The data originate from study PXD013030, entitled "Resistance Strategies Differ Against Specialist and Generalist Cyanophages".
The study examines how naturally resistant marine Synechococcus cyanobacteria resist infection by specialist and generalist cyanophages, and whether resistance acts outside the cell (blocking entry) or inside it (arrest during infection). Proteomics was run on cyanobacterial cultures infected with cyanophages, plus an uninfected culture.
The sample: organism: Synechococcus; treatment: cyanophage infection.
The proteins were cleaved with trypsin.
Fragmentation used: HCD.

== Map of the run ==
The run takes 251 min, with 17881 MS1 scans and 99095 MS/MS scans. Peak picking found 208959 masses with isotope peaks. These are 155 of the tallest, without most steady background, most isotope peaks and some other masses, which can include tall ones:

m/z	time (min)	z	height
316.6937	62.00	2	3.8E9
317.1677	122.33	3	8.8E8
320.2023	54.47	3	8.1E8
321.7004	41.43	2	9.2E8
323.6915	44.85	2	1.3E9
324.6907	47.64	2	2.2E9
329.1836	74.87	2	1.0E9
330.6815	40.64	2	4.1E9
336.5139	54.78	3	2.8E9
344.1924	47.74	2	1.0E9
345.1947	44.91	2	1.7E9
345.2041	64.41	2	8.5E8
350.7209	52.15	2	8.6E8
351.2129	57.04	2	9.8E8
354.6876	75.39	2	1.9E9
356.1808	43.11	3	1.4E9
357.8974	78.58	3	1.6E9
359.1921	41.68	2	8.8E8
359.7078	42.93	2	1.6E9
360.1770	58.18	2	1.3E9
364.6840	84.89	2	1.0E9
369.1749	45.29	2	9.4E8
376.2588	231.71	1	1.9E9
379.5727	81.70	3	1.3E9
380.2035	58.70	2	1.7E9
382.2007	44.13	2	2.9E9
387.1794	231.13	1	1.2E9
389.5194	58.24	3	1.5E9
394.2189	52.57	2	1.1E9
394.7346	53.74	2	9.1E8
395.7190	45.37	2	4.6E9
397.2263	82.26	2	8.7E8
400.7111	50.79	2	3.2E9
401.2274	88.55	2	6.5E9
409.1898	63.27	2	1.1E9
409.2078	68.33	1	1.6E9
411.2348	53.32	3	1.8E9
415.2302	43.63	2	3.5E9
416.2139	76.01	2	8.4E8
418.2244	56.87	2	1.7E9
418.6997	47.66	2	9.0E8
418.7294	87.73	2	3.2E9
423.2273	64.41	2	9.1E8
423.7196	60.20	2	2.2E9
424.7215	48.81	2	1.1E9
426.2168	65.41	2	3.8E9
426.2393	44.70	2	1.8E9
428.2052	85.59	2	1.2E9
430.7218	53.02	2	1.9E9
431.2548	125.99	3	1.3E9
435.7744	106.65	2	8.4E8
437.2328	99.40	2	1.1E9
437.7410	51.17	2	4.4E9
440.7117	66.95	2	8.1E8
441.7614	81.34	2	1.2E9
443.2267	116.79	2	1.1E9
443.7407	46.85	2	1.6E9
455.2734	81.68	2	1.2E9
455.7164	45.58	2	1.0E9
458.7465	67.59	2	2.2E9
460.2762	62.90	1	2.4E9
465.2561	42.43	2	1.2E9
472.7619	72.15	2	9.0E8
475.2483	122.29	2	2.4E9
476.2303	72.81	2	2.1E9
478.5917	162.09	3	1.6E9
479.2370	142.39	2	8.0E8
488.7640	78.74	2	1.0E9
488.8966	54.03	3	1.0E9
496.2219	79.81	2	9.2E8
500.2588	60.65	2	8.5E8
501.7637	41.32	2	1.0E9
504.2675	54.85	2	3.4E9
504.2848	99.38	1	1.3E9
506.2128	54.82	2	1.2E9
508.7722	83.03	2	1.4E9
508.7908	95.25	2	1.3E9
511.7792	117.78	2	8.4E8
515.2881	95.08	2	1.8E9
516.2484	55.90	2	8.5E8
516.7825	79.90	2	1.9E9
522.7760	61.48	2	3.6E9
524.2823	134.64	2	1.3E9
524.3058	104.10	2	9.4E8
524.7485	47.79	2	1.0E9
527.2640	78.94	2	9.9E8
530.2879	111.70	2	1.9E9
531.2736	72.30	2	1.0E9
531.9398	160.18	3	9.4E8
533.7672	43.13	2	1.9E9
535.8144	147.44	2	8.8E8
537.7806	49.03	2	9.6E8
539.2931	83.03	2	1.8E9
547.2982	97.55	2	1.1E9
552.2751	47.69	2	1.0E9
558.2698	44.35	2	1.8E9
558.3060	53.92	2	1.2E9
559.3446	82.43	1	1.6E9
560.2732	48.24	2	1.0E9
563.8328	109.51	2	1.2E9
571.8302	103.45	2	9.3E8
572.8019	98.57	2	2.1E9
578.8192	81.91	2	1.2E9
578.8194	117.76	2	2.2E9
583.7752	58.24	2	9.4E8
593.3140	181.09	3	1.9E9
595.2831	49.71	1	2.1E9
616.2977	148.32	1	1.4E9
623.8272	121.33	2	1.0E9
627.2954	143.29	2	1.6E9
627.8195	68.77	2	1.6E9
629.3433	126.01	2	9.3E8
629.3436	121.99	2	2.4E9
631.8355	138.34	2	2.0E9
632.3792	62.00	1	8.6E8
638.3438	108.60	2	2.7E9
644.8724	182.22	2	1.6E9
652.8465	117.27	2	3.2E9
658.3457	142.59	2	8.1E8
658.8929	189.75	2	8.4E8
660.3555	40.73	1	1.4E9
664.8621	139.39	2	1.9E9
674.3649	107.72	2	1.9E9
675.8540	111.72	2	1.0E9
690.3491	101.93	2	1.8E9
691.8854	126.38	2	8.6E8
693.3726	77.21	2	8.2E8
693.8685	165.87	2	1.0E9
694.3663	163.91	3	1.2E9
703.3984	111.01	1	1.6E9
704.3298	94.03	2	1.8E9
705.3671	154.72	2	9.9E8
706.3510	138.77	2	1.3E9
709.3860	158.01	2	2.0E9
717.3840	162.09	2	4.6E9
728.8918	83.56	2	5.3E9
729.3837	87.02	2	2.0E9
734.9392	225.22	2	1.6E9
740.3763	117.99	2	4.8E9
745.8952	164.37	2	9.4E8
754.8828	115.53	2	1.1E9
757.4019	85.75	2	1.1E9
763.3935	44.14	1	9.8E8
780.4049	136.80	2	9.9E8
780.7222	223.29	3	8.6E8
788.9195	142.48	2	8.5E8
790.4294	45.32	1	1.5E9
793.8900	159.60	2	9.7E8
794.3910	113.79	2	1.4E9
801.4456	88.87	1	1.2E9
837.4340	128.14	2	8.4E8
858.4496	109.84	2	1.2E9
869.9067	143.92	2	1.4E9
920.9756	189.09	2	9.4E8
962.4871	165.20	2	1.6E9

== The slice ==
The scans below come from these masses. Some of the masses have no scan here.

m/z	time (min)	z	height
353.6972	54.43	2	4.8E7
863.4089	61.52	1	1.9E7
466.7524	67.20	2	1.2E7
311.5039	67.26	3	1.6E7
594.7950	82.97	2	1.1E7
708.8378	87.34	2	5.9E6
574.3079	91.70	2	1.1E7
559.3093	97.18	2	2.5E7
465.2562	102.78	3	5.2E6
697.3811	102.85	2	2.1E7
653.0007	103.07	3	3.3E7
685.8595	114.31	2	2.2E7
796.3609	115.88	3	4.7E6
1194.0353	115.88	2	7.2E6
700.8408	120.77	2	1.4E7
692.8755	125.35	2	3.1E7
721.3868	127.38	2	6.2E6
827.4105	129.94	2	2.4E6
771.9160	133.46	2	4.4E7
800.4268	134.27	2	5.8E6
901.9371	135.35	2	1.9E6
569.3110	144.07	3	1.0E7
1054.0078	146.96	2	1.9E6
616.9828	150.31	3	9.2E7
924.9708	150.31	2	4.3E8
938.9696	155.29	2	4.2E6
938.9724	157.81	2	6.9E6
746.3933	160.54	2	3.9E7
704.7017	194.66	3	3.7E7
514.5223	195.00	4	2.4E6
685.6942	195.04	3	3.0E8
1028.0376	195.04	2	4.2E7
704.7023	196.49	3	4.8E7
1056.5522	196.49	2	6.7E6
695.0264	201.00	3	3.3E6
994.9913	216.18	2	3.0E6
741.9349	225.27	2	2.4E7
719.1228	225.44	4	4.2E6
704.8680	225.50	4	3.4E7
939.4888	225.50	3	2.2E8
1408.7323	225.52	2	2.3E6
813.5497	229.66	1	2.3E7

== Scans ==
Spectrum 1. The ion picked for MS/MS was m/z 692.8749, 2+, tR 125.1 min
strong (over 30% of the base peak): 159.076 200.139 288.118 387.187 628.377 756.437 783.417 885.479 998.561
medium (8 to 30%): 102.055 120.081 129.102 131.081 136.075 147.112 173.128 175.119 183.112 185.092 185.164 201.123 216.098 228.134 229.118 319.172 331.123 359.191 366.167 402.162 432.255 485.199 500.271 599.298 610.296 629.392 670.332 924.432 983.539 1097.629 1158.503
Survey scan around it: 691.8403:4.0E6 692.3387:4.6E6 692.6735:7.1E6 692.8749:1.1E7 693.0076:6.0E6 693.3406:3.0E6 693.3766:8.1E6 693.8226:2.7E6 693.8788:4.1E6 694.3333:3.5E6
Labelled peaks: imm. E at 102.055; a2 at 131.081; b2 at 159.076; y1 at 175.119; int. EV-CO at 201.123; int. EV at 229.118; b3 at 288.118; y3 at 319.172; a4 at 359.191; b4 at 387.187; y4 at 432.255; b5 at 500.271; y6 at 628.377; y7 at 756.437; y8 at 885.479; y9 at 998.561; y10 at 1097.629
Rank 1: SAEVLEQPVLGSR
P(correct): 99%
Also possible: nothing close

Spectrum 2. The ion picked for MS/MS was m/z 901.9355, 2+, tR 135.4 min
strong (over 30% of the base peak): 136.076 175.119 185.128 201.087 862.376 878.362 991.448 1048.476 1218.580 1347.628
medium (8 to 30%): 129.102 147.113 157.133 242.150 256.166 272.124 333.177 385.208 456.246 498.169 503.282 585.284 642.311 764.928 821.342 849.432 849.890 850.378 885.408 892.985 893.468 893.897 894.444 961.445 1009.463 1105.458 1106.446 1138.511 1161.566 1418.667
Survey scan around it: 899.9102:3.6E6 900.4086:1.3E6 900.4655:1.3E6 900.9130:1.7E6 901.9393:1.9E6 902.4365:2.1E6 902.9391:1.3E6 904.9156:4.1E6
Labelled peaks: y1-H2O at 129.102; y1 at 147.113; a2 at 157.133; b2 at 185.128; int. AE at 201.087; b3 at 256.166; int. AEA at 272.124; y3 at 333.177; b4 at 385.208; b5 at 456.246; y5 at 503.282; b6 at 585.284; b7 at 642.311; y8 at 862.376; y9 at 961.445; y10 at 1048.476; y11 at 1161.566; y12 at 1218.580; y13 at 1347.628; y14 at 1418.667
Rank 1: ALAEAEGISVEDDAVDAK
P(correct): 99%
Also possible: nothing close

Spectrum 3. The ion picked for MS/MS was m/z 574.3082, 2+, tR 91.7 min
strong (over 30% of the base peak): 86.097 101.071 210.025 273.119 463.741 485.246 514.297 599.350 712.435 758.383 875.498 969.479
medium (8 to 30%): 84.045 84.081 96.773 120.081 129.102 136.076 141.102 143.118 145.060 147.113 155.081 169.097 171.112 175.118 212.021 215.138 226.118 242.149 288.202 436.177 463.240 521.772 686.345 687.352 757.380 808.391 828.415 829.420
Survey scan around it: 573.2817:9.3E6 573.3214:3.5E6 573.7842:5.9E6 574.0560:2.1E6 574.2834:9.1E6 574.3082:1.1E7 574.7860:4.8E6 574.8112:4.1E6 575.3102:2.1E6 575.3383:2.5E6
Labelled peaks: imm. Q-NH3 at 84.045; imm. K-NH3 at 84.081; imm. L/I at 86.097; imm. Q at 101.071; y1-H2O at 129.102; imm. Y at 136.076; b2 at 145.060; y1 at 147.113; b3 at 273.119; b4 at 436.177; y6 at 599.350; y7 at 712.435; y8 at 875.498
Rank 1: SGQYIGGPQIK
P(correct): 99%
Also possible: nothing close
Further peaks fit a co-eluting peptide: YGPAAGDPELR, charge 2, m/z 573.28; its peaks: y1 at 175.118; y2 at 288.202; y4 at 514.297; y6 at 686.345; y7 at 757.380; y8 at 828.415

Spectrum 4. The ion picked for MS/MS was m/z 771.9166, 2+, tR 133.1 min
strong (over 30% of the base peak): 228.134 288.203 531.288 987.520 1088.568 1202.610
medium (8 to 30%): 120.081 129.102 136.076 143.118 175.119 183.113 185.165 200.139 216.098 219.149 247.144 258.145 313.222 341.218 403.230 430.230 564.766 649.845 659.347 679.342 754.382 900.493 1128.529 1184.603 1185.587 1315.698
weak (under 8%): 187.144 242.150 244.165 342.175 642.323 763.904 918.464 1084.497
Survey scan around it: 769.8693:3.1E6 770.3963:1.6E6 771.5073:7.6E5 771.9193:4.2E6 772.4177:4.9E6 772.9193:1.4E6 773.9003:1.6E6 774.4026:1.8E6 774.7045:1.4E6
Labelled peaks: y1 at 175.119; a3 at 200.139; int. NT at 216.098; b3 at 228.134; int. QL at 242.150; y2 at 288.203; a4 at 313.222; b4 at 341.218; y3 at 403.230; int. TSQL at 430.230; y5 at 531.288; y6-NH3 at 642.323; y6 at 659.347; y8 at 900.493; y9 at 987.520; y10 at 1088.568; y11-H2O at 1184.603; y11-NH3 at 1185.587; y11 at 1202.610; y12 at 1315.698
Rank 1: GAVINTSQLQGADLR
P(correct): 99%
Also possible: nothing close

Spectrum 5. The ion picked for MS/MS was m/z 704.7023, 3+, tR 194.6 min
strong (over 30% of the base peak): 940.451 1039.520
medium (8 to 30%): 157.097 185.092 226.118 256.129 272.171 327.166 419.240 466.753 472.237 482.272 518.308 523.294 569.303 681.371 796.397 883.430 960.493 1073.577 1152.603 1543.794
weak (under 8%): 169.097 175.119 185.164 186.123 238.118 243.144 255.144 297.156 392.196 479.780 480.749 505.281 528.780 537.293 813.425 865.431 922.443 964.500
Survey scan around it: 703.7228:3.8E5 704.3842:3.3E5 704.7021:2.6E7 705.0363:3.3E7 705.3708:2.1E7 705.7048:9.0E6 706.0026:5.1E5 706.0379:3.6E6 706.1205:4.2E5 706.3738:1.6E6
Labelled peaks: a2 at 157.097; int. PA at 169.097; y1 at 175.119; b2 at 185.092; b3-H2O at 238.118; int. GK(+57.02) at 243.144; y2-NH3 at 255.144; b3 at 256.129; y2 at 272.171; int. PAAG at 297.156; b4 at 327.166; int. PFF at 392.196; y3 at 419.240; b9-NH3²⁺ at 472.237; b9²⁺ at 480.749; int. PAAGK(+57.02) at 482.272; int. PFFL at 505.281; y4 at 518.308; b10-NH3²⁺ at 528.780; b10²⁺ at 537.293; b6 at 569.303; y5 at 681.371; y6 at 796.397; b8 at 813.425; y7 at 883.430; y8-H2O at 922.443; y8 at 940.451; b9 at 960.493; y17²⁺ at 964.500; y9 at 1039.520; b10 at 1073.577; y10 at 1152.603; y13 at 1543.794
Rank 1: SPAAGK(+57.02)PFFLVGSDYVFPR
P(correct): 75%
Also possible: none of these (confidence 25%)

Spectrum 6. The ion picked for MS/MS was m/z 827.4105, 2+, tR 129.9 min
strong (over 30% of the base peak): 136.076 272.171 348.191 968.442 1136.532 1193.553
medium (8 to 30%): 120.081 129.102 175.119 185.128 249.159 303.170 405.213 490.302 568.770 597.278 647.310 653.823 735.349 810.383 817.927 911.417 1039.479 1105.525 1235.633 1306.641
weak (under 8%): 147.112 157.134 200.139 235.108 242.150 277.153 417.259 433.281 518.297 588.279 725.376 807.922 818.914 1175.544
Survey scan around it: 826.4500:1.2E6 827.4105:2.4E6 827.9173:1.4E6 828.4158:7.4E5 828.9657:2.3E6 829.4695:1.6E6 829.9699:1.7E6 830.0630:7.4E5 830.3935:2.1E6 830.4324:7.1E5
Labelled peaks: imm. Y at 136.076; a2 at 157.134; y1 at 175.119; b2 at 185.128; int. AY at 235.108; int. YL-CO at 249.159; int. YL at 277.153; b3 at 348.191; int. AYLG at 405.213; a5 at 490.302; b5 at 518.297; y11²⁺ at 568.770; y12-H2O²⁺ at 588.279; y12²⁺ at 597.278; y6 at 647.310; y13²⁺ at 653.823; y14²⁺ at 735.349; y8 at 911.417; y9 at 968.442; y10 at 1039.479; y11 at 1136.532; y12-H2O at 1175.544; y12 at 1193.553; y13 at 1306.641
Rank 1: IAYLGPAGTYGEQASR
P(correct): 90%
Also possible: nothing close

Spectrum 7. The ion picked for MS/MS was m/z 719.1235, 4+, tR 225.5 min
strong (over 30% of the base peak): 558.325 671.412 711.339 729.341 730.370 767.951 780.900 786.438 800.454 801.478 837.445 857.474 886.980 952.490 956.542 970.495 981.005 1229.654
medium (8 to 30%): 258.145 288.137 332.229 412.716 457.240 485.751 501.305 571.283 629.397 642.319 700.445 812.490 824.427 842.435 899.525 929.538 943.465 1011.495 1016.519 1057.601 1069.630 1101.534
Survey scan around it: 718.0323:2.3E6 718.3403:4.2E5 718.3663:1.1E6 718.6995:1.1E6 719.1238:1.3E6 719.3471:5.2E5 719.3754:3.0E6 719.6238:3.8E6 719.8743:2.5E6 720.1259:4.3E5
Labelled peaks: b3 at 258.145; int. GMV at 288.137; y2 at 332.229; y4 at 558.325; b6 at 571.283; b7 at 642.319; y5 at 671.412; b8-H2O at 711.339; y12²⁺ at 730.370; y13²⁺ at 780.900; y6 at 786.438; b9-H2O at 824.427; y14²⁺ at 837.445; b9 at 842.435; y7 at 857.474; y15²⁺ at 886.980; y16²⁺ at 952.490; y8 at 956.542; b11 at 970.495; y17²⁺ at 981.005; y18²⁺ at 1016.519; y9 at 1069.630; b12 at 1101.534; y10 at 1229.654
Rank 1: SGLQNAASIAGMVLTTEC(+57.02)IVADLPEK(+57.02)K
P(correct): 65%
Also possible: SGLQNAASIAGMVLTTEC(+57.02)IVADLPEKK(+57.02) (confidence 5%); none of these (confidence 30%)
Too few site-determining ions to place the modification firmly.

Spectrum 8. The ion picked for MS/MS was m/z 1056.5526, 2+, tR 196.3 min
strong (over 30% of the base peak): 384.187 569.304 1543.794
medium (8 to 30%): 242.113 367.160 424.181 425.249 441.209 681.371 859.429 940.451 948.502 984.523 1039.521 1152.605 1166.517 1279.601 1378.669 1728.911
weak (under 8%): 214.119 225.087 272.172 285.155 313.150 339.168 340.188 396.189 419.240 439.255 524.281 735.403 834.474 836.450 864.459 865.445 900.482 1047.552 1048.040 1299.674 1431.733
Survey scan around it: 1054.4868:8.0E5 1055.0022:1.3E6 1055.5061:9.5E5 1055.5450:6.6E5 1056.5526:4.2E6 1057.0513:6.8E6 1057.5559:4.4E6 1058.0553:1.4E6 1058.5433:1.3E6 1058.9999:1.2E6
Labelled peaks: a2 at 214.119; b2 at 242.113; y2 at 272.172; a3 at 285.155; b3 at 313.150; b4 at 384.187; y3 at 419.240; int. PAAGK at 425.249; b5 at 441.209; b6 at 569.304; y5 at 681.371; y14²⁺ at 836.450; y16²⁺ at 900.482; y8 at 940.451; y18²⁺ at 984.523; y9 at 1039.521; precursor-H2O²⁺ at 1047.552; precursor-NH3²⁺ at 1048.040; y10 at 1152.605; y11 at 1299.674; b14 at 1431.733; y13 at 1543.794; y15 at 1728.911
Rank 1: (+57.02)-SPAAGKPFFLVGSDYVFPR
P(correct): 85%
Also possible: none of these (confidence 15%)

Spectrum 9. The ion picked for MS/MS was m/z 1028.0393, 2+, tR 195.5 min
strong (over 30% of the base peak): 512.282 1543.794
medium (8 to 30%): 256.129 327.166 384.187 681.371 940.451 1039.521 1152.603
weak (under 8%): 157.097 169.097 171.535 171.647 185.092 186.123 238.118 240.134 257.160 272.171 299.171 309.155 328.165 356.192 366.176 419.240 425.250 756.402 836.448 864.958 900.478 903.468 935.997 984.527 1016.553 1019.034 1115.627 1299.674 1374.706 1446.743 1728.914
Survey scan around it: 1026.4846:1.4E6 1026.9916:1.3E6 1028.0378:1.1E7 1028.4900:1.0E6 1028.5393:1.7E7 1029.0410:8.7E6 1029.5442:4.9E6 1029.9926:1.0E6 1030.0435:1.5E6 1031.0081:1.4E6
Relative to scan 8, the neutral mass is about 57.03 Da lighter. The peaks in common include that scan's y9, y10, y11, y13, y14²⁺, y15, y16²⁺ and y18²⁺. Shifted by that mass: that scan's b2 to 185.092, b3 to 256.129, b4 to 327.166, b5 to 384.187, b6 to 512.282.
Labelled peaks: a2 at 157.097; int. PA at 169.097; b2 at 185.092; int. GK at 186.123; b3-H2O at 238.118; int. PAA at 240.134; b3 at 256.129; int. AGK at 257.160; y2 at 272.171; a4 at 299.171; b4-H2O at 309.155; b4 at 327.166; a5 at 356.192; b5-H2O at 366.176; b5 at 384.187; y3 at 419.240; int. PAAGK at 425.250; b6 at 512.282; y5 at 681.371; b8 at 756.402; y14²⁺ at 836.448; y15²⁺ at 864.958; y16²⁺ at 900.478; b9 at 903.468; y17²⁺ at 935.997; y8 at 940.451; y18²⁺ at 984.527; b10 at 1016.553; precursor-H2O²⁺ at 1019.034; y9 at 1039.521; b11 at 1115.627; y10 at 1152.603; y11 at 1299.674; b14 at 1374.706; y12 at 1446.743; y13 at 1543.794; y15 at 1728.914
Rank 1: SPAAGKPFFLVGSDYVFPR
P(correct): 99%
Also possible: nothing close

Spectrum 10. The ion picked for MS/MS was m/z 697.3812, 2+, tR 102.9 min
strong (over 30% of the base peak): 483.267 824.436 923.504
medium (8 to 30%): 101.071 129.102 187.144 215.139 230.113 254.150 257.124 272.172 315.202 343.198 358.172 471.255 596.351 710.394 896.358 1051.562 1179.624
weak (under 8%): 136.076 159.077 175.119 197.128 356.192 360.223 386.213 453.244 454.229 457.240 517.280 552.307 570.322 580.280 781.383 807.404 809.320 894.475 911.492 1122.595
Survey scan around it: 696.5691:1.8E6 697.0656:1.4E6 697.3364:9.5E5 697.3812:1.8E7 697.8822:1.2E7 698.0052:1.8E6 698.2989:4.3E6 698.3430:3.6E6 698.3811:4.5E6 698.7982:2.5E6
Labelled peaks: imm. Q at 101.071; int. TG at 159.077; y1 at 175.119; a2 at 187.144; b2-H2O at 197.128; b2 at 215.139; int. TGA at 230.113; b3-H2O at 254.150; int. GAQ at 257.124; y2 at 272.172; a4 at 315.202; b4 at 343.198; int. GAQV at 356.192; int. TGAQ at 358.172; y3 at 386.213; b5-H2O at 453.244; b5-NH3 at 454.229; b5 at 471.255; y4 at 483.267; b6 at 570.322; y5 at 596.351; y6 at 710.394; b8-NH3 at 781.383; y7-NH3 at 807.404; y7 at 824.436; b9 at 911.492; y8 at 923.504; y9 at 1051.562; b11 at 1122.595; y11 at 1179.624
Rank 1: LTGAQVNNLPNPR
P(correct): 99%
Also possible: nothing close

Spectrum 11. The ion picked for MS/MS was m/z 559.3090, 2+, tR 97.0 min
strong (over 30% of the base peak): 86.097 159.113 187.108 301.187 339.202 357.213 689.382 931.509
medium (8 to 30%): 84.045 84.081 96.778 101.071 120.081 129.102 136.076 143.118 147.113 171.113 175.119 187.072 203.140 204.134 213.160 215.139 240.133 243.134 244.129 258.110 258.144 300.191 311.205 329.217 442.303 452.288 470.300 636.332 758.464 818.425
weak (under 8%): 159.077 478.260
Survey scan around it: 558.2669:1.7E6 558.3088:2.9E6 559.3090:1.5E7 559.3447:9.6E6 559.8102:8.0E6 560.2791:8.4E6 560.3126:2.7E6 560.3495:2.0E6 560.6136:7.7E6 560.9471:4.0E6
Labelled peaks: imm. E-H2O at 84.045; imm. K-NH3 at 84.081; imm. L/I at 86.097; y1-H2O at 129.102; y1 at 147.113; a2 at 159.113; b2 at 187.108; y2 at 204.134; int. VL at 213.160; int. TL at 215.139; int. LE at 243.134; b3 at 300.191; y3 at 301.187; y7 at 689.382; y8 at 818.425; y9 at 931.509
Rank 1: SVLESSTLPGK
P(correct): 99%
Also possible: nothing close

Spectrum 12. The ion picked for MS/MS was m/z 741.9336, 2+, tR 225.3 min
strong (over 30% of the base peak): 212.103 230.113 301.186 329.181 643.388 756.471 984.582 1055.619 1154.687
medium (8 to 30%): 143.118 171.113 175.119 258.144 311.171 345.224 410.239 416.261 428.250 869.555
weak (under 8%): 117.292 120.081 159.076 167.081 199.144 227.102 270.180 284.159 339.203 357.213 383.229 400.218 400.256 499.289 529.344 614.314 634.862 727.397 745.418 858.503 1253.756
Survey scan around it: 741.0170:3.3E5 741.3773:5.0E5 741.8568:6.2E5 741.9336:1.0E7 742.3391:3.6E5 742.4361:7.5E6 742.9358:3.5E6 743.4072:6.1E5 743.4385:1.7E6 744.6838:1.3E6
Labelled peaks: int. AV-CO at 143.118; b2 at 159.076; int. AV at 171.113; y1 at 175.119; int. VV at 199.144; b3-H2O at 212.103; b3 at 230.113; int. SAV at 258.144; int. AVV at 270.180; a4 at 301.186; b4-H2O at 311.171; b4 at 329.181; y3 at 345.224; int. SAVV at 357.213; a5 at 400.256; b5-H2O at 410.239; y4 at 416.261; b5 at 428.250; b6 at 499.289; y5 at 529.344; b7 at 614.314; y6 at 643.388; b8 at 727.397; y7 at 756.471; y8 at 869.555; y9 at 984.582; y10 at 1055.619; y11 at 1154.687; y12 at 1253.756
Rank 1: ASAVVADILNIAGIR
P(correct): 99%
Also possible: nothing close

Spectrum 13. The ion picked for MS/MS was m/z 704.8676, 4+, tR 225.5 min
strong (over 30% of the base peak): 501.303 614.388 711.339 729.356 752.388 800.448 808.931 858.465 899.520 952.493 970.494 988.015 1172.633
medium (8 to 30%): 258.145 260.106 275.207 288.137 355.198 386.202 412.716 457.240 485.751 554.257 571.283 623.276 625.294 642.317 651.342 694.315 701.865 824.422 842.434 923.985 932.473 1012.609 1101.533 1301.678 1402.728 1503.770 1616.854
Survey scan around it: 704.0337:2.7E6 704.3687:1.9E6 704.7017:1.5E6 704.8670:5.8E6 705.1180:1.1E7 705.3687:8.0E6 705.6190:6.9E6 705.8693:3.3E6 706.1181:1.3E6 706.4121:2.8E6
Labelled peaks: b3 at 258.145; int. AGM at 260.106; y2 at 275.207; int. GMV at 288.137; int. PEK at 355.198; b4 at 386.202; y4 at 501.303; b6-NH3 at 554.257; b6 at 571.283; y5 at 614.388; b7-NH3 at 625.294; b7 at 642.317; y11²⁺ at 651.342; y12²⁺ at 701.865; b8-H2O at 711.339; b8 at 729.356; y13²⁺ at 752.388; y7 at 800.448; y14²⁺ at 808.931; b9-H2O at 824.422; b9 at 842.434; y15²⁺ at 858.465; y8 at 899.520; y16²⁺ at 923.985; y17²⁺ at 952.493; b11 at 970.494; y18²⁺ at 988.015; y9 at 1012.609; b12 at 1101.533; y10 at 1172.633; y11 at 1301.678; y12 at 1402.728; y13 at 1503.770; y14 at 1616.854
Rank 1: SGLQNAASIAGMVLTTEC(+57.02)IVADLPEKK
P(correct): 99%
Also possible: nothing close

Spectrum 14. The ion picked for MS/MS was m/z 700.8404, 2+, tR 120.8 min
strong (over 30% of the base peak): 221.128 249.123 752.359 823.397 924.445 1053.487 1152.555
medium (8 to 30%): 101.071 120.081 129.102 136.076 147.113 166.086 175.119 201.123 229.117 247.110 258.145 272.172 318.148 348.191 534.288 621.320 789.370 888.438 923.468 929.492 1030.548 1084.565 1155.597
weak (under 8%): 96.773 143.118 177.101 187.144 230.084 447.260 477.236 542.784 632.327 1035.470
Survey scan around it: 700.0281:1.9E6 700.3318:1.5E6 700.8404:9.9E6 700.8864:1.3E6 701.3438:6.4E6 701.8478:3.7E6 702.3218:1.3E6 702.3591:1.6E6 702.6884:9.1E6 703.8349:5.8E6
Labelled peaks: imm. F at 120.081; y1-H2O at 129.102; y1 at 147.113; int. VE-CO at 201.123; a2 at 221.128; int. VE at 229.117; b2 at 249.123; b3 at 348.191; y5 at 447.260; b4 at 477.236; y6 at 534.288; y7 at 621.320; y8 at 752.359; y9 at 823.397; y10 at 924.445; y11-H2O at 1035.470; y11 at 1053.487; y12 at 1152.555
Rank 1: TFVETAMSSGGSVK
P(correct): 99%
Also possible: nothing close

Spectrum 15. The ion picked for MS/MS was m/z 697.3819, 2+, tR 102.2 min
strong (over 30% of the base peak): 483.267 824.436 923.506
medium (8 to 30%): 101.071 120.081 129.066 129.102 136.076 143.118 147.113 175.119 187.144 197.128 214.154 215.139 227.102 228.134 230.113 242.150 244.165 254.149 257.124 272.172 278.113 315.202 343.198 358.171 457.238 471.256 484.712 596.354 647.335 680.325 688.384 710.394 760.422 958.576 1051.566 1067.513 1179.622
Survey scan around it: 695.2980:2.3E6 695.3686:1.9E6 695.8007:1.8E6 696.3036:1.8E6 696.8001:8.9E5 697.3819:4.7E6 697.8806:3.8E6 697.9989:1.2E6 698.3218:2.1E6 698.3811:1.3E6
Same precursor as scan 10. Recurring here: that scan's y2, y4, y5, y6, y7, y8, y9 and y11.
Labelled peaks: imm. Q at 101.071; int. GA at 129.066; y1 at 175.119; a2 at 187.144; b2-H2O at 197.128; b2 at 215.139; int. QV at 228.134; int. TGA at 230.113; a3 at 244.165; b3-H2O at 254.149; int. GAQ at 257.124; y2 at 272.172; a4 at 315.202; b4 at 343.198; int. TGAQ at 358.171; b5 at 471.256; y4 at 483.267; y5 at 596.354; y6 at 710.394; y7 at 824.436; y8 at 923.506; y9 at 1051.566; y11 at 1179.622
Rank 1: LTGAQVNNLPNPR
P(correct): 99%
Also possible: nothing close

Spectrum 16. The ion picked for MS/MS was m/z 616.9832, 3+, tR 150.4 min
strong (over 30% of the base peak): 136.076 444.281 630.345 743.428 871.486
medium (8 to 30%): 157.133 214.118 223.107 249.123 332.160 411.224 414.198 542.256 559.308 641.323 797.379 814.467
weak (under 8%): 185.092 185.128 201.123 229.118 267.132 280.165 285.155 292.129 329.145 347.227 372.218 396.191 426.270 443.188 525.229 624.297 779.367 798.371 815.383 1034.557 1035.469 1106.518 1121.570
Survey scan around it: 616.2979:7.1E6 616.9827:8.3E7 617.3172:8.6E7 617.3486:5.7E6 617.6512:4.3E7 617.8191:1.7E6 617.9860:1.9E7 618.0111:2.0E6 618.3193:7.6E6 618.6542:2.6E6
Labelled peaks: imm. Y at 136.076; int. AL-CO at 157.133; int. PS at 185.092; int. AL at 185.128; int. SL at 201.123; b2 at 214.118; b3 at 285.155; int. YGA at 292.129; int. AEQ at 329.145; y3 at 347.227; y7²⁺ at 372.218; b4-H2O at 396.191; b4 at 414.198; y4-H2O at 426.270; int. NAEQ at 443.188; y4 at 444.281; b5-NH3 at 525.229; b5 at 542.256; y5 at 559.308; b6-NH3 at 624.297; y6 at 630.345; b6 at 641.323; y7 at 743.428; b8-H2O at 797.379; y8 at 814.467; b8 at 815.383; y9 at 871.486; y10 at 1034.557; b10 at 1035.469; b11 at 1106.518
Rank 1: VNAEQVSSYGALADPSLK
P(correct): 99%
Also possible: nothing close

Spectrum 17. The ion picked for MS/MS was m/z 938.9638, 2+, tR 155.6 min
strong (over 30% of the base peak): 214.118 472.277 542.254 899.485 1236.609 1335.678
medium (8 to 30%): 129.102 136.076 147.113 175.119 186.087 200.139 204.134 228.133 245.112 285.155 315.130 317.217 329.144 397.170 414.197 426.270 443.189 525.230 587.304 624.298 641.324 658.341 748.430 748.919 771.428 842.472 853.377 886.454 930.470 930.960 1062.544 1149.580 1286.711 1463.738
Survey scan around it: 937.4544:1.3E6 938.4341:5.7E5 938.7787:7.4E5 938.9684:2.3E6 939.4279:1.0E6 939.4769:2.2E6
Against scan 16, the neutral mass is about 27.99 Da heavier. Shared peaks include scan 16's b2, b3, b4, b5 and b6. Moved by the same mass: scan 16's y4 to 472.277, y5 to 587.304, y6 to 658.341, y7 to 771.428, y9 to 899.485.
Labelled peaks: y1-H2O at 129.102; imm. Y at 136.076; y1 at 147.113; int. NA at 186.087; int. QV-CO at 200.139; b2 at 214.118; int. QV at 228.133; b3 at 285.155; int. NAE at 315.130; int. AEQ at 329.144; b4-NH3 at 397.170; b4 at 414.197; int. NAEQ at 443.189; y4 at 472.277; b5-NH3 at 525.230; b5 at 542.254; y5 at 587.304; b6-NH3 at 624.298; b6 at 641.324; y6 at 658.341; y7 at 771.428; y9 at 899.485; y10 at 1062.544; y11 at 1149.580; y12 at 1236.609; y13 at 1335.678; y14 at 1463.738
Rank 1: VNAEQVSSYGALADPS(+27.99)LK
P(correct): 85%
Also possible: none of these (confidence 15%)

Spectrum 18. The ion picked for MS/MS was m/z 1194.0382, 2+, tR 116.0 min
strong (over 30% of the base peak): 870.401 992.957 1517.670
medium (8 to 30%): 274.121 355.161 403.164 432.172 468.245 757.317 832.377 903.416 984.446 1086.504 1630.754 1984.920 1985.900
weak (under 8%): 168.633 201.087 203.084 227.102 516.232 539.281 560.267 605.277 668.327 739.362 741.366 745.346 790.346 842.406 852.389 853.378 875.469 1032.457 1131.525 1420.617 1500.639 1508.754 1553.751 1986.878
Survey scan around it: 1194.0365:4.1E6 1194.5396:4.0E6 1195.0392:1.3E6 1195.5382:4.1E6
Labelled peaks: int. AE at 201.087; b2 at 203.084; int. EP at 227.102; b3 at 274.121; int. PEQ at 355.161; b4 at 403.164; y4 at 432.172; int. PEQL at 468.245; y5 at 560.267; y7 at 745.346; b7 at 757.317; y8 at 832.377; a8 at 842.406; b8-H2O at 852.389; b8-NH3 at 853.378; b8 at 870.401; y9 at 903.416; y19-NH3²⁺ at 984.446; y19²⁺ at 992.957; y10 at 1032.457; y11 at 1131.525; y14 at 1420.617; y15-NH3 at 1500.639; y15 at 1517.670; y16 at 1630.754; y19 at 1984.920
Rank 1: AMAEPEQLPSSDVEASNAKPSND
P(correct): 99%
Also possible: nothing close

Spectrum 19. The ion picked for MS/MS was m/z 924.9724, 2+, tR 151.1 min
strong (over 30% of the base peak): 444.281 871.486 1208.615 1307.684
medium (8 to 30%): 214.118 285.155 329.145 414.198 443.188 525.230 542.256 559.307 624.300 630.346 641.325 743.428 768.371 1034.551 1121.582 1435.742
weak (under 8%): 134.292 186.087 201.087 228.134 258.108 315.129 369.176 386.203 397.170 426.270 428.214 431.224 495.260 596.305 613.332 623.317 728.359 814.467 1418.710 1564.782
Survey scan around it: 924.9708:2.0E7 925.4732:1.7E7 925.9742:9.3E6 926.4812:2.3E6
The same neutral mass as scan 16, at another charge. The peaks in common include that scan's b6, y4, y5, y6, y7, y8, y9 and y10.
Labelled peaks: int. NA at 186.087; int. AE at 201.087; b2 at 214.118; int. QV at 228.134; int. EQ at 258.108; b3 at 285.155; int. NAE at 315.129; int. AEQ at 329.145; a4 at 386.203; b4-NH3 at 397.170; b4 at 414.198; y4-H2O at 426.270; int. AEQV at 428.214; int. NAEQ at 443.188; y4 at 444.281; b5-NH3 at 525.230; b5 at 542.256; y5 at 559.307; a6 at 613.332; b6-H2O at 623.317; b6-NH3 at 624.300; y6 at 630.346; b6 at 641.325; b7 at 728.359; y7 at 743.428; y8 at 814.467; y9 at 871.486; y10 at 1034.551; y11 at 1121.582; y12 at 1208.615; y13 at 1307.684; y14-NH3 at 1418.710; y14 at 1435.742; y15 at 1564.782
Rank 1: VNAEQVSSYGALADPSLK
P(correct): 99%
Also possible: nothing close

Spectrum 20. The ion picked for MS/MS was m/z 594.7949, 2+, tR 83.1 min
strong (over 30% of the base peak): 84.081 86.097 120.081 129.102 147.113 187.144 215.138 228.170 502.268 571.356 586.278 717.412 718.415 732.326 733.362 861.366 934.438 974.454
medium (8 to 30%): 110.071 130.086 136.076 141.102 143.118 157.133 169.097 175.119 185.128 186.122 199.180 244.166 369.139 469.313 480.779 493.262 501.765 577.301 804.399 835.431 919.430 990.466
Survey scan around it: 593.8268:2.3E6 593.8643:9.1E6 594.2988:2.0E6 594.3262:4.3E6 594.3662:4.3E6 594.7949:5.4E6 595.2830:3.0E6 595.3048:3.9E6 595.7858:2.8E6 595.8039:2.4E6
Labelled peaks: imm. L/I at 86.097; y1 at 175.119; a2 at 187.144; b2 at 215.138; precursor-NH3²⁺ at 586.278; y7 at 732.326; y8 at 861.366; y9 at 974.454
Rank 1: TLLEGDDAAQR
P(correct): 90%
Also possible: nothing close

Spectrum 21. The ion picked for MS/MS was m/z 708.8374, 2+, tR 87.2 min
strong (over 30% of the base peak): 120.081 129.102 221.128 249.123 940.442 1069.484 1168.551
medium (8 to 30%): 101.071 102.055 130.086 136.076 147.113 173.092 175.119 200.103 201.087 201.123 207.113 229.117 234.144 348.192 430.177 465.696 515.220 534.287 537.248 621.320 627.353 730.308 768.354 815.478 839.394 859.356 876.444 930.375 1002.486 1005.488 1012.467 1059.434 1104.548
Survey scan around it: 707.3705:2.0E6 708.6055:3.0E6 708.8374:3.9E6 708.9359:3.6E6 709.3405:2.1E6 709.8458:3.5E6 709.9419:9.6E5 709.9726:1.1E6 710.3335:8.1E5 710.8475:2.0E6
Against scan 14, the neutral mass is about 15.99 Da heavier. The peaks in common include that scan's b2, b3, y1, y6 and y7. Shifted by that mass: that scan's y8 to 768.354, y9 to 839.394, y10 to 940.442, y11 to 1069.484, y12 to 1168.551.
Labelled peaks: imm. E at 102.055; imm. F at 120.081; y1-H2O at 129.102; y1-NH3 at 130.086; y1 at 147.113; int. TA at 173.092; int. VE-CO at 201.123; a2 at 221.128; int. VE at 229.117; b2 at 249.123; b3 at 348.192; y6 at 534.287; y7 at 621.320; y8 at 768.354; y9 at 839.394; y10-CH4SO at 876.444; y10 at 940.442; y11-CH4SO at 1005.488; y11 at 1069.484; y12-CH4SO at 1104.548; y12 at 1168.551
Rank 1: TFVETAM(+15.99)SSGGSVK
P(correct): 99%
Also possible: nothing close

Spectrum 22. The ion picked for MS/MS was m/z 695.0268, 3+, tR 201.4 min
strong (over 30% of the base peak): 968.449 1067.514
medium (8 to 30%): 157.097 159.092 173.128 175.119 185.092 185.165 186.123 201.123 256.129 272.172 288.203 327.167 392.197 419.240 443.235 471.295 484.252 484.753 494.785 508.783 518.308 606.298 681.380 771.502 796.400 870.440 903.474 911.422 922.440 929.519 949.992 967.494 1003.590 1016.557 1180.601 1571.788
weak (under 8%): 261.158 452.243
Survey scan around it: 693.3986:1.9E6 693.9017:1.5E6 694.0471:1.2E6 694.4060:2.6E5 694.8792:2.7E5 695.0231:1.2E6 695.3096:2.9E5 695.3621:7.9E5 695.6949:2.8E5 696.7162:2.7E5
Relative to scan 9, the neutral mass is about 27.99 Da heavier. Shared peaks include that scan's b2, b3, b4, b9, b10, y2 and y3. Shifted by that mass, divided by the ion's charge: scan 9's y8 to 968.449, y9 to 1067.514, y10 to 1180.601, y13 to 1571.788, y17²⁺ to 949.992.
Labelled peaks: a2 at 157.097; y1 at 175.119; b2 at 185.092; int. GK at 186.123; b3 at 256.129; int. FL at 261.158; y2 at 272.172; b4 at 327.167; int. PFF at 392.197; y3 at 419.240; b9-H2O²⁺ at 443.235; b9²⁺ at 452.243; b10²⁺ at 508.783; y4 at 518.308; y6 at 796.400; y15-NH3²⁺ at 870.440; b9 at 903.474; y7 at 911.422; y17²⁺ at 949.992; y8 at 968.449; b10 at 1016.557; y9 at 1067.514; y10 at 1180.601; y13 at 1571.788
Rank 1: SPAAGKPFFLVGS(+27.99)DYVFPR
P(correct): 90%
Also possible: nothing close

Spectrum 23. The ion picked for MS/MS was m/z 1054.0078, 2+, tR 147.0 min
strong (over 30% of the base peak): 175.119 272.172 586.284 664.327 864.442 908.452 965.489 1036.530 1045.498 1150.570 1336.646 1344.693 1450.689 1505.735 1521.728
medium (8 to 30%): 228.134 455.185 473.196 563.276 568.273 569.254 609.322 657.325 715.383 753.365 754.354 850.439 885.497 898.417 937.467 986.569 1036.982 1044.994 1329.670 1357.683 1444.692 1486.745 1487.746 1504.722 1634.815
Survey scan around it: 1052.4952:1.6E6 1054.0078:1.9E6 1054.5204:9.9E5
Labelled peaks: int. NI at 228.134; b5-H2O at 455.185; b5 at 473.196; y5 at 563.276; b6-H2O at 568.273; b6-NH3 at 569.254; b6 at 586.284; b7 at 657.325; y6 at 664.327; y8 at 864.442; y9 at 965.489; y10 at 1036.530; precursor-H2O²⁺ at 1044.994; precursor-NH3²⁺ at 1045.498; y11 at 1150.570; y12 at 1336.646; y13 at 1450.689; y14 at 1521.728; y15 at 1634.815
Rank 1: ADATNIANWNATSITNNSTK
P(correct): 99%
Also possible: nothing close

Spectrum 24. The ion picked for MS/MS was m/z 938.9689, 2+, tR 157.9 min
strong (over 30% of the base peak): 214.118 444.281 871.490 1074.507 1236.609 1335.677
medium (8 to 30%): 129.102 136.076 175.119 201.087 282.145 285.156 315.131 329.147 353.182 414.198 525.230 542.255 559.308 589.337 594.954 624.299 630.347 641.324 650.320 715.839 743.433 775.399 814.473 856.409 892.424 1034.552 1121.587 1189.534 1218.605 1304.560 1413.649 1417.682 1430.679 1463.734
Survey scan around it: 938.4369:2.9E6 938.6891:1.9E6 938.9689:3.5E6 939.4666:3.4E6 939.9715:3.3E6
The same precursor as scan 17, but 2 min later. A modification may sit on another residue here, which would move the fragments between the two sites. The peaks in common include scan 17's b2, b3, b4, b5, b6, y12, y13 and y14.
Labelled peaks: y1-H2O at 129.102; imm. Y at 136.076; int. AE at 201.087; b2 at 214.118; b3 at 285.156; int. NAE at 315.131; int. AEQ at 329.147; b4 at 414.198; y4 at 444.281; b5-NH3 at 525.230; b5 at 542.255; y5 at 559.308; b6-NH3 at 624.299; y6 at 630.347; b6 at 641.324; y7 at 743.433; y8 at 814.473; y9 at 871.490; y10 at 1034.552; y11 at 1121.587; y12-H2O at 1218.605; y12 at 1236.609; y13 at 1335.677; y14 at 1463.734
Rank 1: VNAEQVS(+27.99)SYGALADPSLK
P(correct): 90%
Also possible: nothing close

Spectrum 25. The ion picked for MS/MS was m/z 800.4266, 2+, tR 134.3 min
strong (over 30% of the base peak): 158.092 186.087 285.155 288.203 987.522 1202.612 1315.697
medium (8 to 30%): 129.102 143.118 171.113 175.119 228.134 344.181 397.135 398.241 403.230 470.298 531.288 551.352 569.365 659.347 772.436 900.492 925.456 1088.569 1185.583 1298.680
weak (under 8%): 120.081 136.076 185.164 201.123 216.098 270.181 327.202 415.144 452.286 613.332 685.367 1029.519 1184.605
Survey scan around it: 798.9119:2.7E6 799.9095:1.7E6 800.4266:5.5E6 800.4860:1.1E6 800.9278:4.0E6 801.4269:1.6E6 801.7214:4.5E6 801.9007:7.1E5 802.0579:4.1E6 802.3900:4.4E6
Compared with scan 4, the neutral mass is about 57.02 Da heavier. The peaks in common include that scan's y3, y5, y6, y8, y9, y10, y11 and y12. Moved by the same mass: scan 4's b3 to 285.155, b4 to 398.241.
Labelled peaks: int. AV-CO at 143.118; a2 at 158.092; int. AV at 171.113; y1 at 175.119; b2 at 186.087; int. NT at 216.098; int. IN at 228.134; b3 at 285.155; y2 at 288.203; int. VIN at 327.202; b4 at 398.241; y3 at 403.230; y5 at 531.288; b6 at 613.332; y6 at 659.347; y7 at 772.436; y8 at 900.492; y9 at 987.522; y10 at 1088.569; y11-H2O at 1184.605; y11-NH3 at 1185.583; y11 at 1202.612; y12-NH3 at 1298.680; y12 at 1315.697
Rank 1: (+57.02)-GAVINTSQLQGADLR
P(correct): 75%
Also possible: none of these (confidence 25%)

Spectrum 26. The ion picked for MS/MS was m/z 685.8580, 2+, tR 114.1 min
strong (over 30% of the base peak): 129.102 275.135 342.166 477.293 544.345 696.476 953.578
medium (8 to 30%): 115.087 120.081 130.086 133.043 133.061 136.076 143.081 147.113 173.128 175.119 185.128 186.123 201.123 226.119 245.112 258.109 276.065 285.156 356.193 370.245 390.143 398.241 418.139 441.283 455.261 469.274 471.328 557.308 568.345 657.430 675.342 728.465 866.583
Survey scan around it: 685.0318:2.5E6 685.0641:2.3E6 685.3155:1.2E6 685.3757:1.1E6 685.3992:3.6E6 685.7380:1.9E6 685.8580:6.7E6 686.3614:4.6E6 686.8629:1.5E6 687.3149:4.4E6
Labelled peaks: a2 at 115.087; y1-H2O at 129.102; y1-NH3 at 130.086; imm. C(cam) at 133.043; b2 at 143.081; y1 at 147.113; int. AI at 185.128; int. PQ at 226.119; b3 at 258.109; int. DC(+57.02) at 276.065; a4 at 390.143; int. GLQV at 398.241; b4 at 418.139; y9²⁺ at 477.293; y5 at 544.345; y10²⁺ at 557.308; y6 at 657.430; y7 at 728.465; y9 at 953.578
Rank 1: AADC(+57.02)PQAIGLQVK
P(correct): 99%
Also possible: nothing close

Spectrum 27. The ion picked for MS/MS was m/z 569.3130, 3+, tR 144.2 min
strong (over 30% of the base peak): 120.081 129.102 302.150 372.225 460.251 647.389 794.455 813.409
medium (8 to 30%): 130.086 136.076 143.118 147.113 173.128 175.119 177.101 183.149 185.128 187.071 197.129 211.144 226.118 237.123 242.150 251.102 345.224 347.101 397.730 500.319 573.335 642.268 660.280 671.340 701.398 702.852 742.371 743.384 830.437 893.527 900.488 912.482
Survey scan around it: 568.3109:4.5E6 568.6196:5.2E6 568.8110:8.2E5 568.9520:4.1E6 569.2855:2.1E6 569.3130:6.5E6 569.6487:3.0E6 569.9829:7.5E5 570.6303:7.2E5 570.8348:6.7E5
Labelled peaks: imm. F at 120.081; y1-H2O at 129.102; y1-NH3 at 130.086; y1 at 147.113; int. LA at 185.128; b2 at 187.071; int. PQ at 226.118; y4-NH3²⁺ at 242.150; y3 at 372.225; y6²⁺ at 397.730; y4 at 500.319; y5 at 647.389; b6 at 671.340; b7 at 742.371; y6 at 794.455; b8 at 813.409; y7 at 893.527; b9 at 912.482
Rank 1: ADQKDLAAVFFKPQK
P(correct): 99%
Also possible: nothing close

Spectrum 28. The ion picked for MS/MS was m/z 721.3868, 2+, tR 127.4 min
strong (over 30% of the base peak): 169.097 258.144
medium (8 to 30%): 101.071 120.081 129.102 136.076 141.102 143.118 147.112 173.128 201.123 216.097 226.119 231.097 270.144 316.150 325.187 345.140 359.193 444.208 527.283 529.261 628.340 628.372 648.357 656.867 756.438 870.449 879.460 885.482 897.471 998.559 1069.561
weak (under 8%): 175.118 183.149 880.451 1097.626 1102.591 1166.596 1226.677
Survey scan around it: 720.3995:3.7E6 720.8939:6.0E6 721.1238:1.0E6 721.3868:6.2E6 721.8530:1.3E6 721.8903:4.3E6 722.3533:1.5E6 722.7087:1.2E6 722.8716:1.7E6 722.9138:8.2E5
Against scan 1, the neutral mass is about 57.02 Da heavier. Shared peaks include that scan's y1, y6, y7, y8, y9 and y10. Moved by the same mass: scan 1's b2 to 216.097, b3 to 345.140, b4 to 444.208.
Labelled peaks: imm. Q at 101.071; y1 at 175.118; b2 at 216.097; int. LGS at 258.144; int. QPV at 325.187; b3 at 345.140; b4 at 444.208; y6 at 628.372; y7 at 756.438; y8 at 885.482; y9 at 998.559; y10 at 1097.626; y11 at 1226.677
Rank 1: (+57.02)-SAEVLEQPVLGSR
P(correct): 70%
Also possible: none of these (confidence 30%)

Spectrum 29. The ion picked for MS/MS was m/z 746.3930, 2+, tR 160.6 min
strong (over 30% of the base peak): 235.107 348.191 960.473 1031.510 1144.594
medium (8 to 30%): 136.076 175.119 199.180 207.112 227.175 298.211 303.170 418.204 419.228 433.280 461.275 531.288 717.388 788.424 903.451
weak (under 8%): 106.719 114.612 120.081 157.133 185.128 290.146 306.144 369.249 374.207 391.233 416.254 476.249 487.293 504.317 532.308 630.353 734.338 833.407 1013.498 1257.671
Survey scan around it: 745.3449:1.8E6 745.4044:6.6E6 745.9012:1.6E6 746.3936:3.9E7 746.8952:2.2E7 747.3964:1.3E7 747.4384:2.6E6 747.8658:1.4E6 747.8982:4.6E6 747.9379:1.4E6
Labelled peaks: imm. Y at 136.076; int. AL-CO at 157.133; y1 at 175.119; int. AL at 185.128; int. LL-CO at 199.180; a2 at 207.112; int. LL at 227.175; b2 at 235.107; y2 at 290.146; int. ALL at 298.211; b3 at 348.191; int. ALLA at 369.249; y3 at 418.204; a4 at 433.280; b4 at 461.275; a5 at 504.317; y4 at 531.288; b5 at 532.308; y5 at 630.353; y6 at 717.388; y7 at 788.424; y8 at 903.451; y9 at 960.473; y10-H2O at 1013.498; y10 at 1031.510; y11 at 1144.594; y12 at 1257.671
Rank 1: YALLAGDASVLQDR
P(correct): 99%
Also possible: nothing close

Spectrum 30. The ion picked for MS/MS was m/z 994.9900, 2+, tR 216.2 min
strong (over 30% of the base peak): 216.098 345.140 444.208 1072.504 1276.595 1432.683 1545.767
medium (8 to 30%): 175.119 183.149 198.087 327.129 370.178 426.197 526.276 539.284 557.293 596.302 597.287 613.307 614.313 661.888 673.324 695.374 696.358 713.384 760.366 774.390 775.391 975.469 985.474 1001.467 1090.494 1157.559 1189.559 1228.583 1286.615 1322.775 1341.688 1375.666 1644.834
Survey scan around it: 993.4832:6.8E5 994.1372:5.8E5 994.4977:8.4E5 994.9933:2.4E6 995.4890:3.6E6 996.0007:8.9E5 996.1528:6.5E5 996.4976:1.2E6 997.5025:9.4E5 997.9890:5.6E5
Labelled peaks: b2-H2O at 198.087; b2 at 216.098; b3-H2O at 327.129; b3 at 345.140; b4-H2O at 426.197; b4 at 444.208; y4 at 526.276; b5-H2O at 539.284; b5 at 557.293; b6-H2O at 596.302; b6-NH3 at 597.287; y5 at 613.307; b6 at 614.313; b7-H2O at 695.374; b7-NH3 at 696.358; b7 at 713.384; y8 at 975.469; y9 at 1090.494; y10 at 1189.559; y11 at 1276.595; y12 at 1375.666; y13 at 1432.683; y14 at 1545.767; y15 at 1644.834
Rank 1: NTEVLGVSVDSQFSHLAW
P(correct): 99%
Also possible: nothing close

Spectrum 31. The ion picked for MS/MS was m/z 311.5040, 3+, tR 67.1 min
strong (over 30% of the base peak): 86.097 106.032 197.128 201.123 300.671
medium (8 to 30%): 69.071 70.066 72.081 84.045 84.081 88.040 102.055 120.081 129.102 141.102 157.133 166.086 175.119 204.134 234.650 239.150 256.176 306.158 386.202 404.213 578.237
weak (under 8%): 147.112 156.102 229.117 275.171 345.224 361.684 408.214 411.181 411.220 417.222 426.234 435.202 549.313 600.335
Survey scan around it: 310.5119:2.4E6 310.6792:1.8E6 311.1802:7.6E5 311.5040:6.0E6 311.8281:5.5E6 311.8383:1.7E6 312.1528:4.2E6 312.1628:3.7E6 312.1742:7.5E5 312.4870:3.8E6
Labelled peaks: imm. V at 72.081; imm. E-H2O at 84.045; imm. L/I at 86.097; imm. E at 102.055; b2-NH3²⁺ at 120.081; y1 at 175.119; b2-NH3 at 239.150; b2 at 256.176; y2 at 306.158; y6-H2O²⁺ at 408.214; y6²⁺ at 417.222; y3 at 435.202
Rank 1: VRIEEMR
P(correct): 98%
Also possible: nothing close

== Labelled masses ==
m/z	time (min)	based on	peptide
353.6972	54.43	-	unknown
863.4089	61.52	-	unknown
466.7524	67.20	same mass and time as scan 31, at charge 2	VRIEEMR
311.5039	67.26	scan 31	VRIEEMR
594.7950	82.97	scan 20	TLLEGDDAAQR
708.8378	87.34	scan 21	TFVETAM(+15.99)SSGGSVK
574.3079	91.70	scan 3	SGQYIGGPQIK
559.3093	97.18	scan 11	SVLESSTLPGK
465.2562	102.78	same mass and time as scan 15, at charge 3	LTGAQVNNLPNPR
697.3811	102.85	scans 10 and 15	LTGAQVNNLPNPR
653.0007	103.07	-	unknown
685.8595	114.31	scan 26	AADC(+57.02)PQAIGLQVK
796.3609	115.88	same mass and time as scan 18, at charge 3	AMAEPEQLPSSDVEASNAKPSND
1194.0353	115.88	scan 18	AMAEPEQLPSSDVEASNAKPSND
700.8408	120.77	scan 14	TFVETAMSSGGSVK
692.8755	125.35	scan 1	SAEVLEQPVLGSR
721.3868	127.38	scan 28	(+57.02)-SAEVLEQPVLGSR (uncertain)
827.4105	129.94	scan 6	IAYLGPAGTYGEQASR
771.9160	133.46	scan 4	GAVINTSQLQGADLR
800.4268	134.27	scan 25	(+57.02)-GAVINTSQLQGADLR (uncertain)
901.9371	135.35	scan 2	ALAEAEGISVEDDAVDAK
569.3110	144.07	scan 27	ADQKDLAAVFFKPQK
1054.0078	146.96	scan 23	ADATNIANWNATSITNNSTK
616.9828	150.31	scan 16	VNAEQVSSYGALADPSLK
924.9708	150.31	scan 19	VNAEQVSSYGALADPSLK
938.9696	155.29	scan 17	VNAEQVSSYGALADPS(+27.99)LK
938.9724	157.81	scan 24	VNAEQVS(+27.99)SYGALADPSLK
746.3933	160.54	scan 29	YALLAGDASVLQDR
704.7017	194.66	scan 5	SPAAGK(+57.02)PFFLVGSDYVFPR (uncertain)
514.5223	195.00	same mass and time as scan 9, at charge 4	SPAAGKPFFLVGSDYVFPR
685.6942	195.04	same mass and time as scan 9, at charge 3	SPAAGKPFFLVGSDYVFPR
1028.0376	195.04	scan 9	SPAAGKPFFLVGSDYVFPR
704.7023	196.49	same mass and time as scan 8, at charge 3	(+57.02)-SPAAGKPFFLVGSDYVFPR
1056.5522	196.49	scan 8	(+57.02)-SPAAGKPFFLVGSDYVFPR
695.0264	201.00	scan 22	SPAAGKPFFLVGS(+27.99)DYVFPR
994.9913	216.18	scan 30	NTEVLGVSVDSQFSHLAW
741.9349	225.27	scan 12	ASAVVADILNIAGIR
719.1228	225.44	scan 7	SGLQNAASIAGMVLTTEC(+57.02)IVADLPEK(+57.02)K (uncertain)
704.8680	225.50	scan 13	SGLQNAASIAGMVLTTEC(+57.02)IVADLPEKK
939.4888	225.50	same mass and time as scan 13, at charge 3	SGLQNAASIAGMVLTTEC(+57.02)IVADLPEKK
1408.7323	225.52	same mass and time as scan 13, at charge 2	SGLQNAASIAGMVLTTEC(+57.02)IVADLPEKK
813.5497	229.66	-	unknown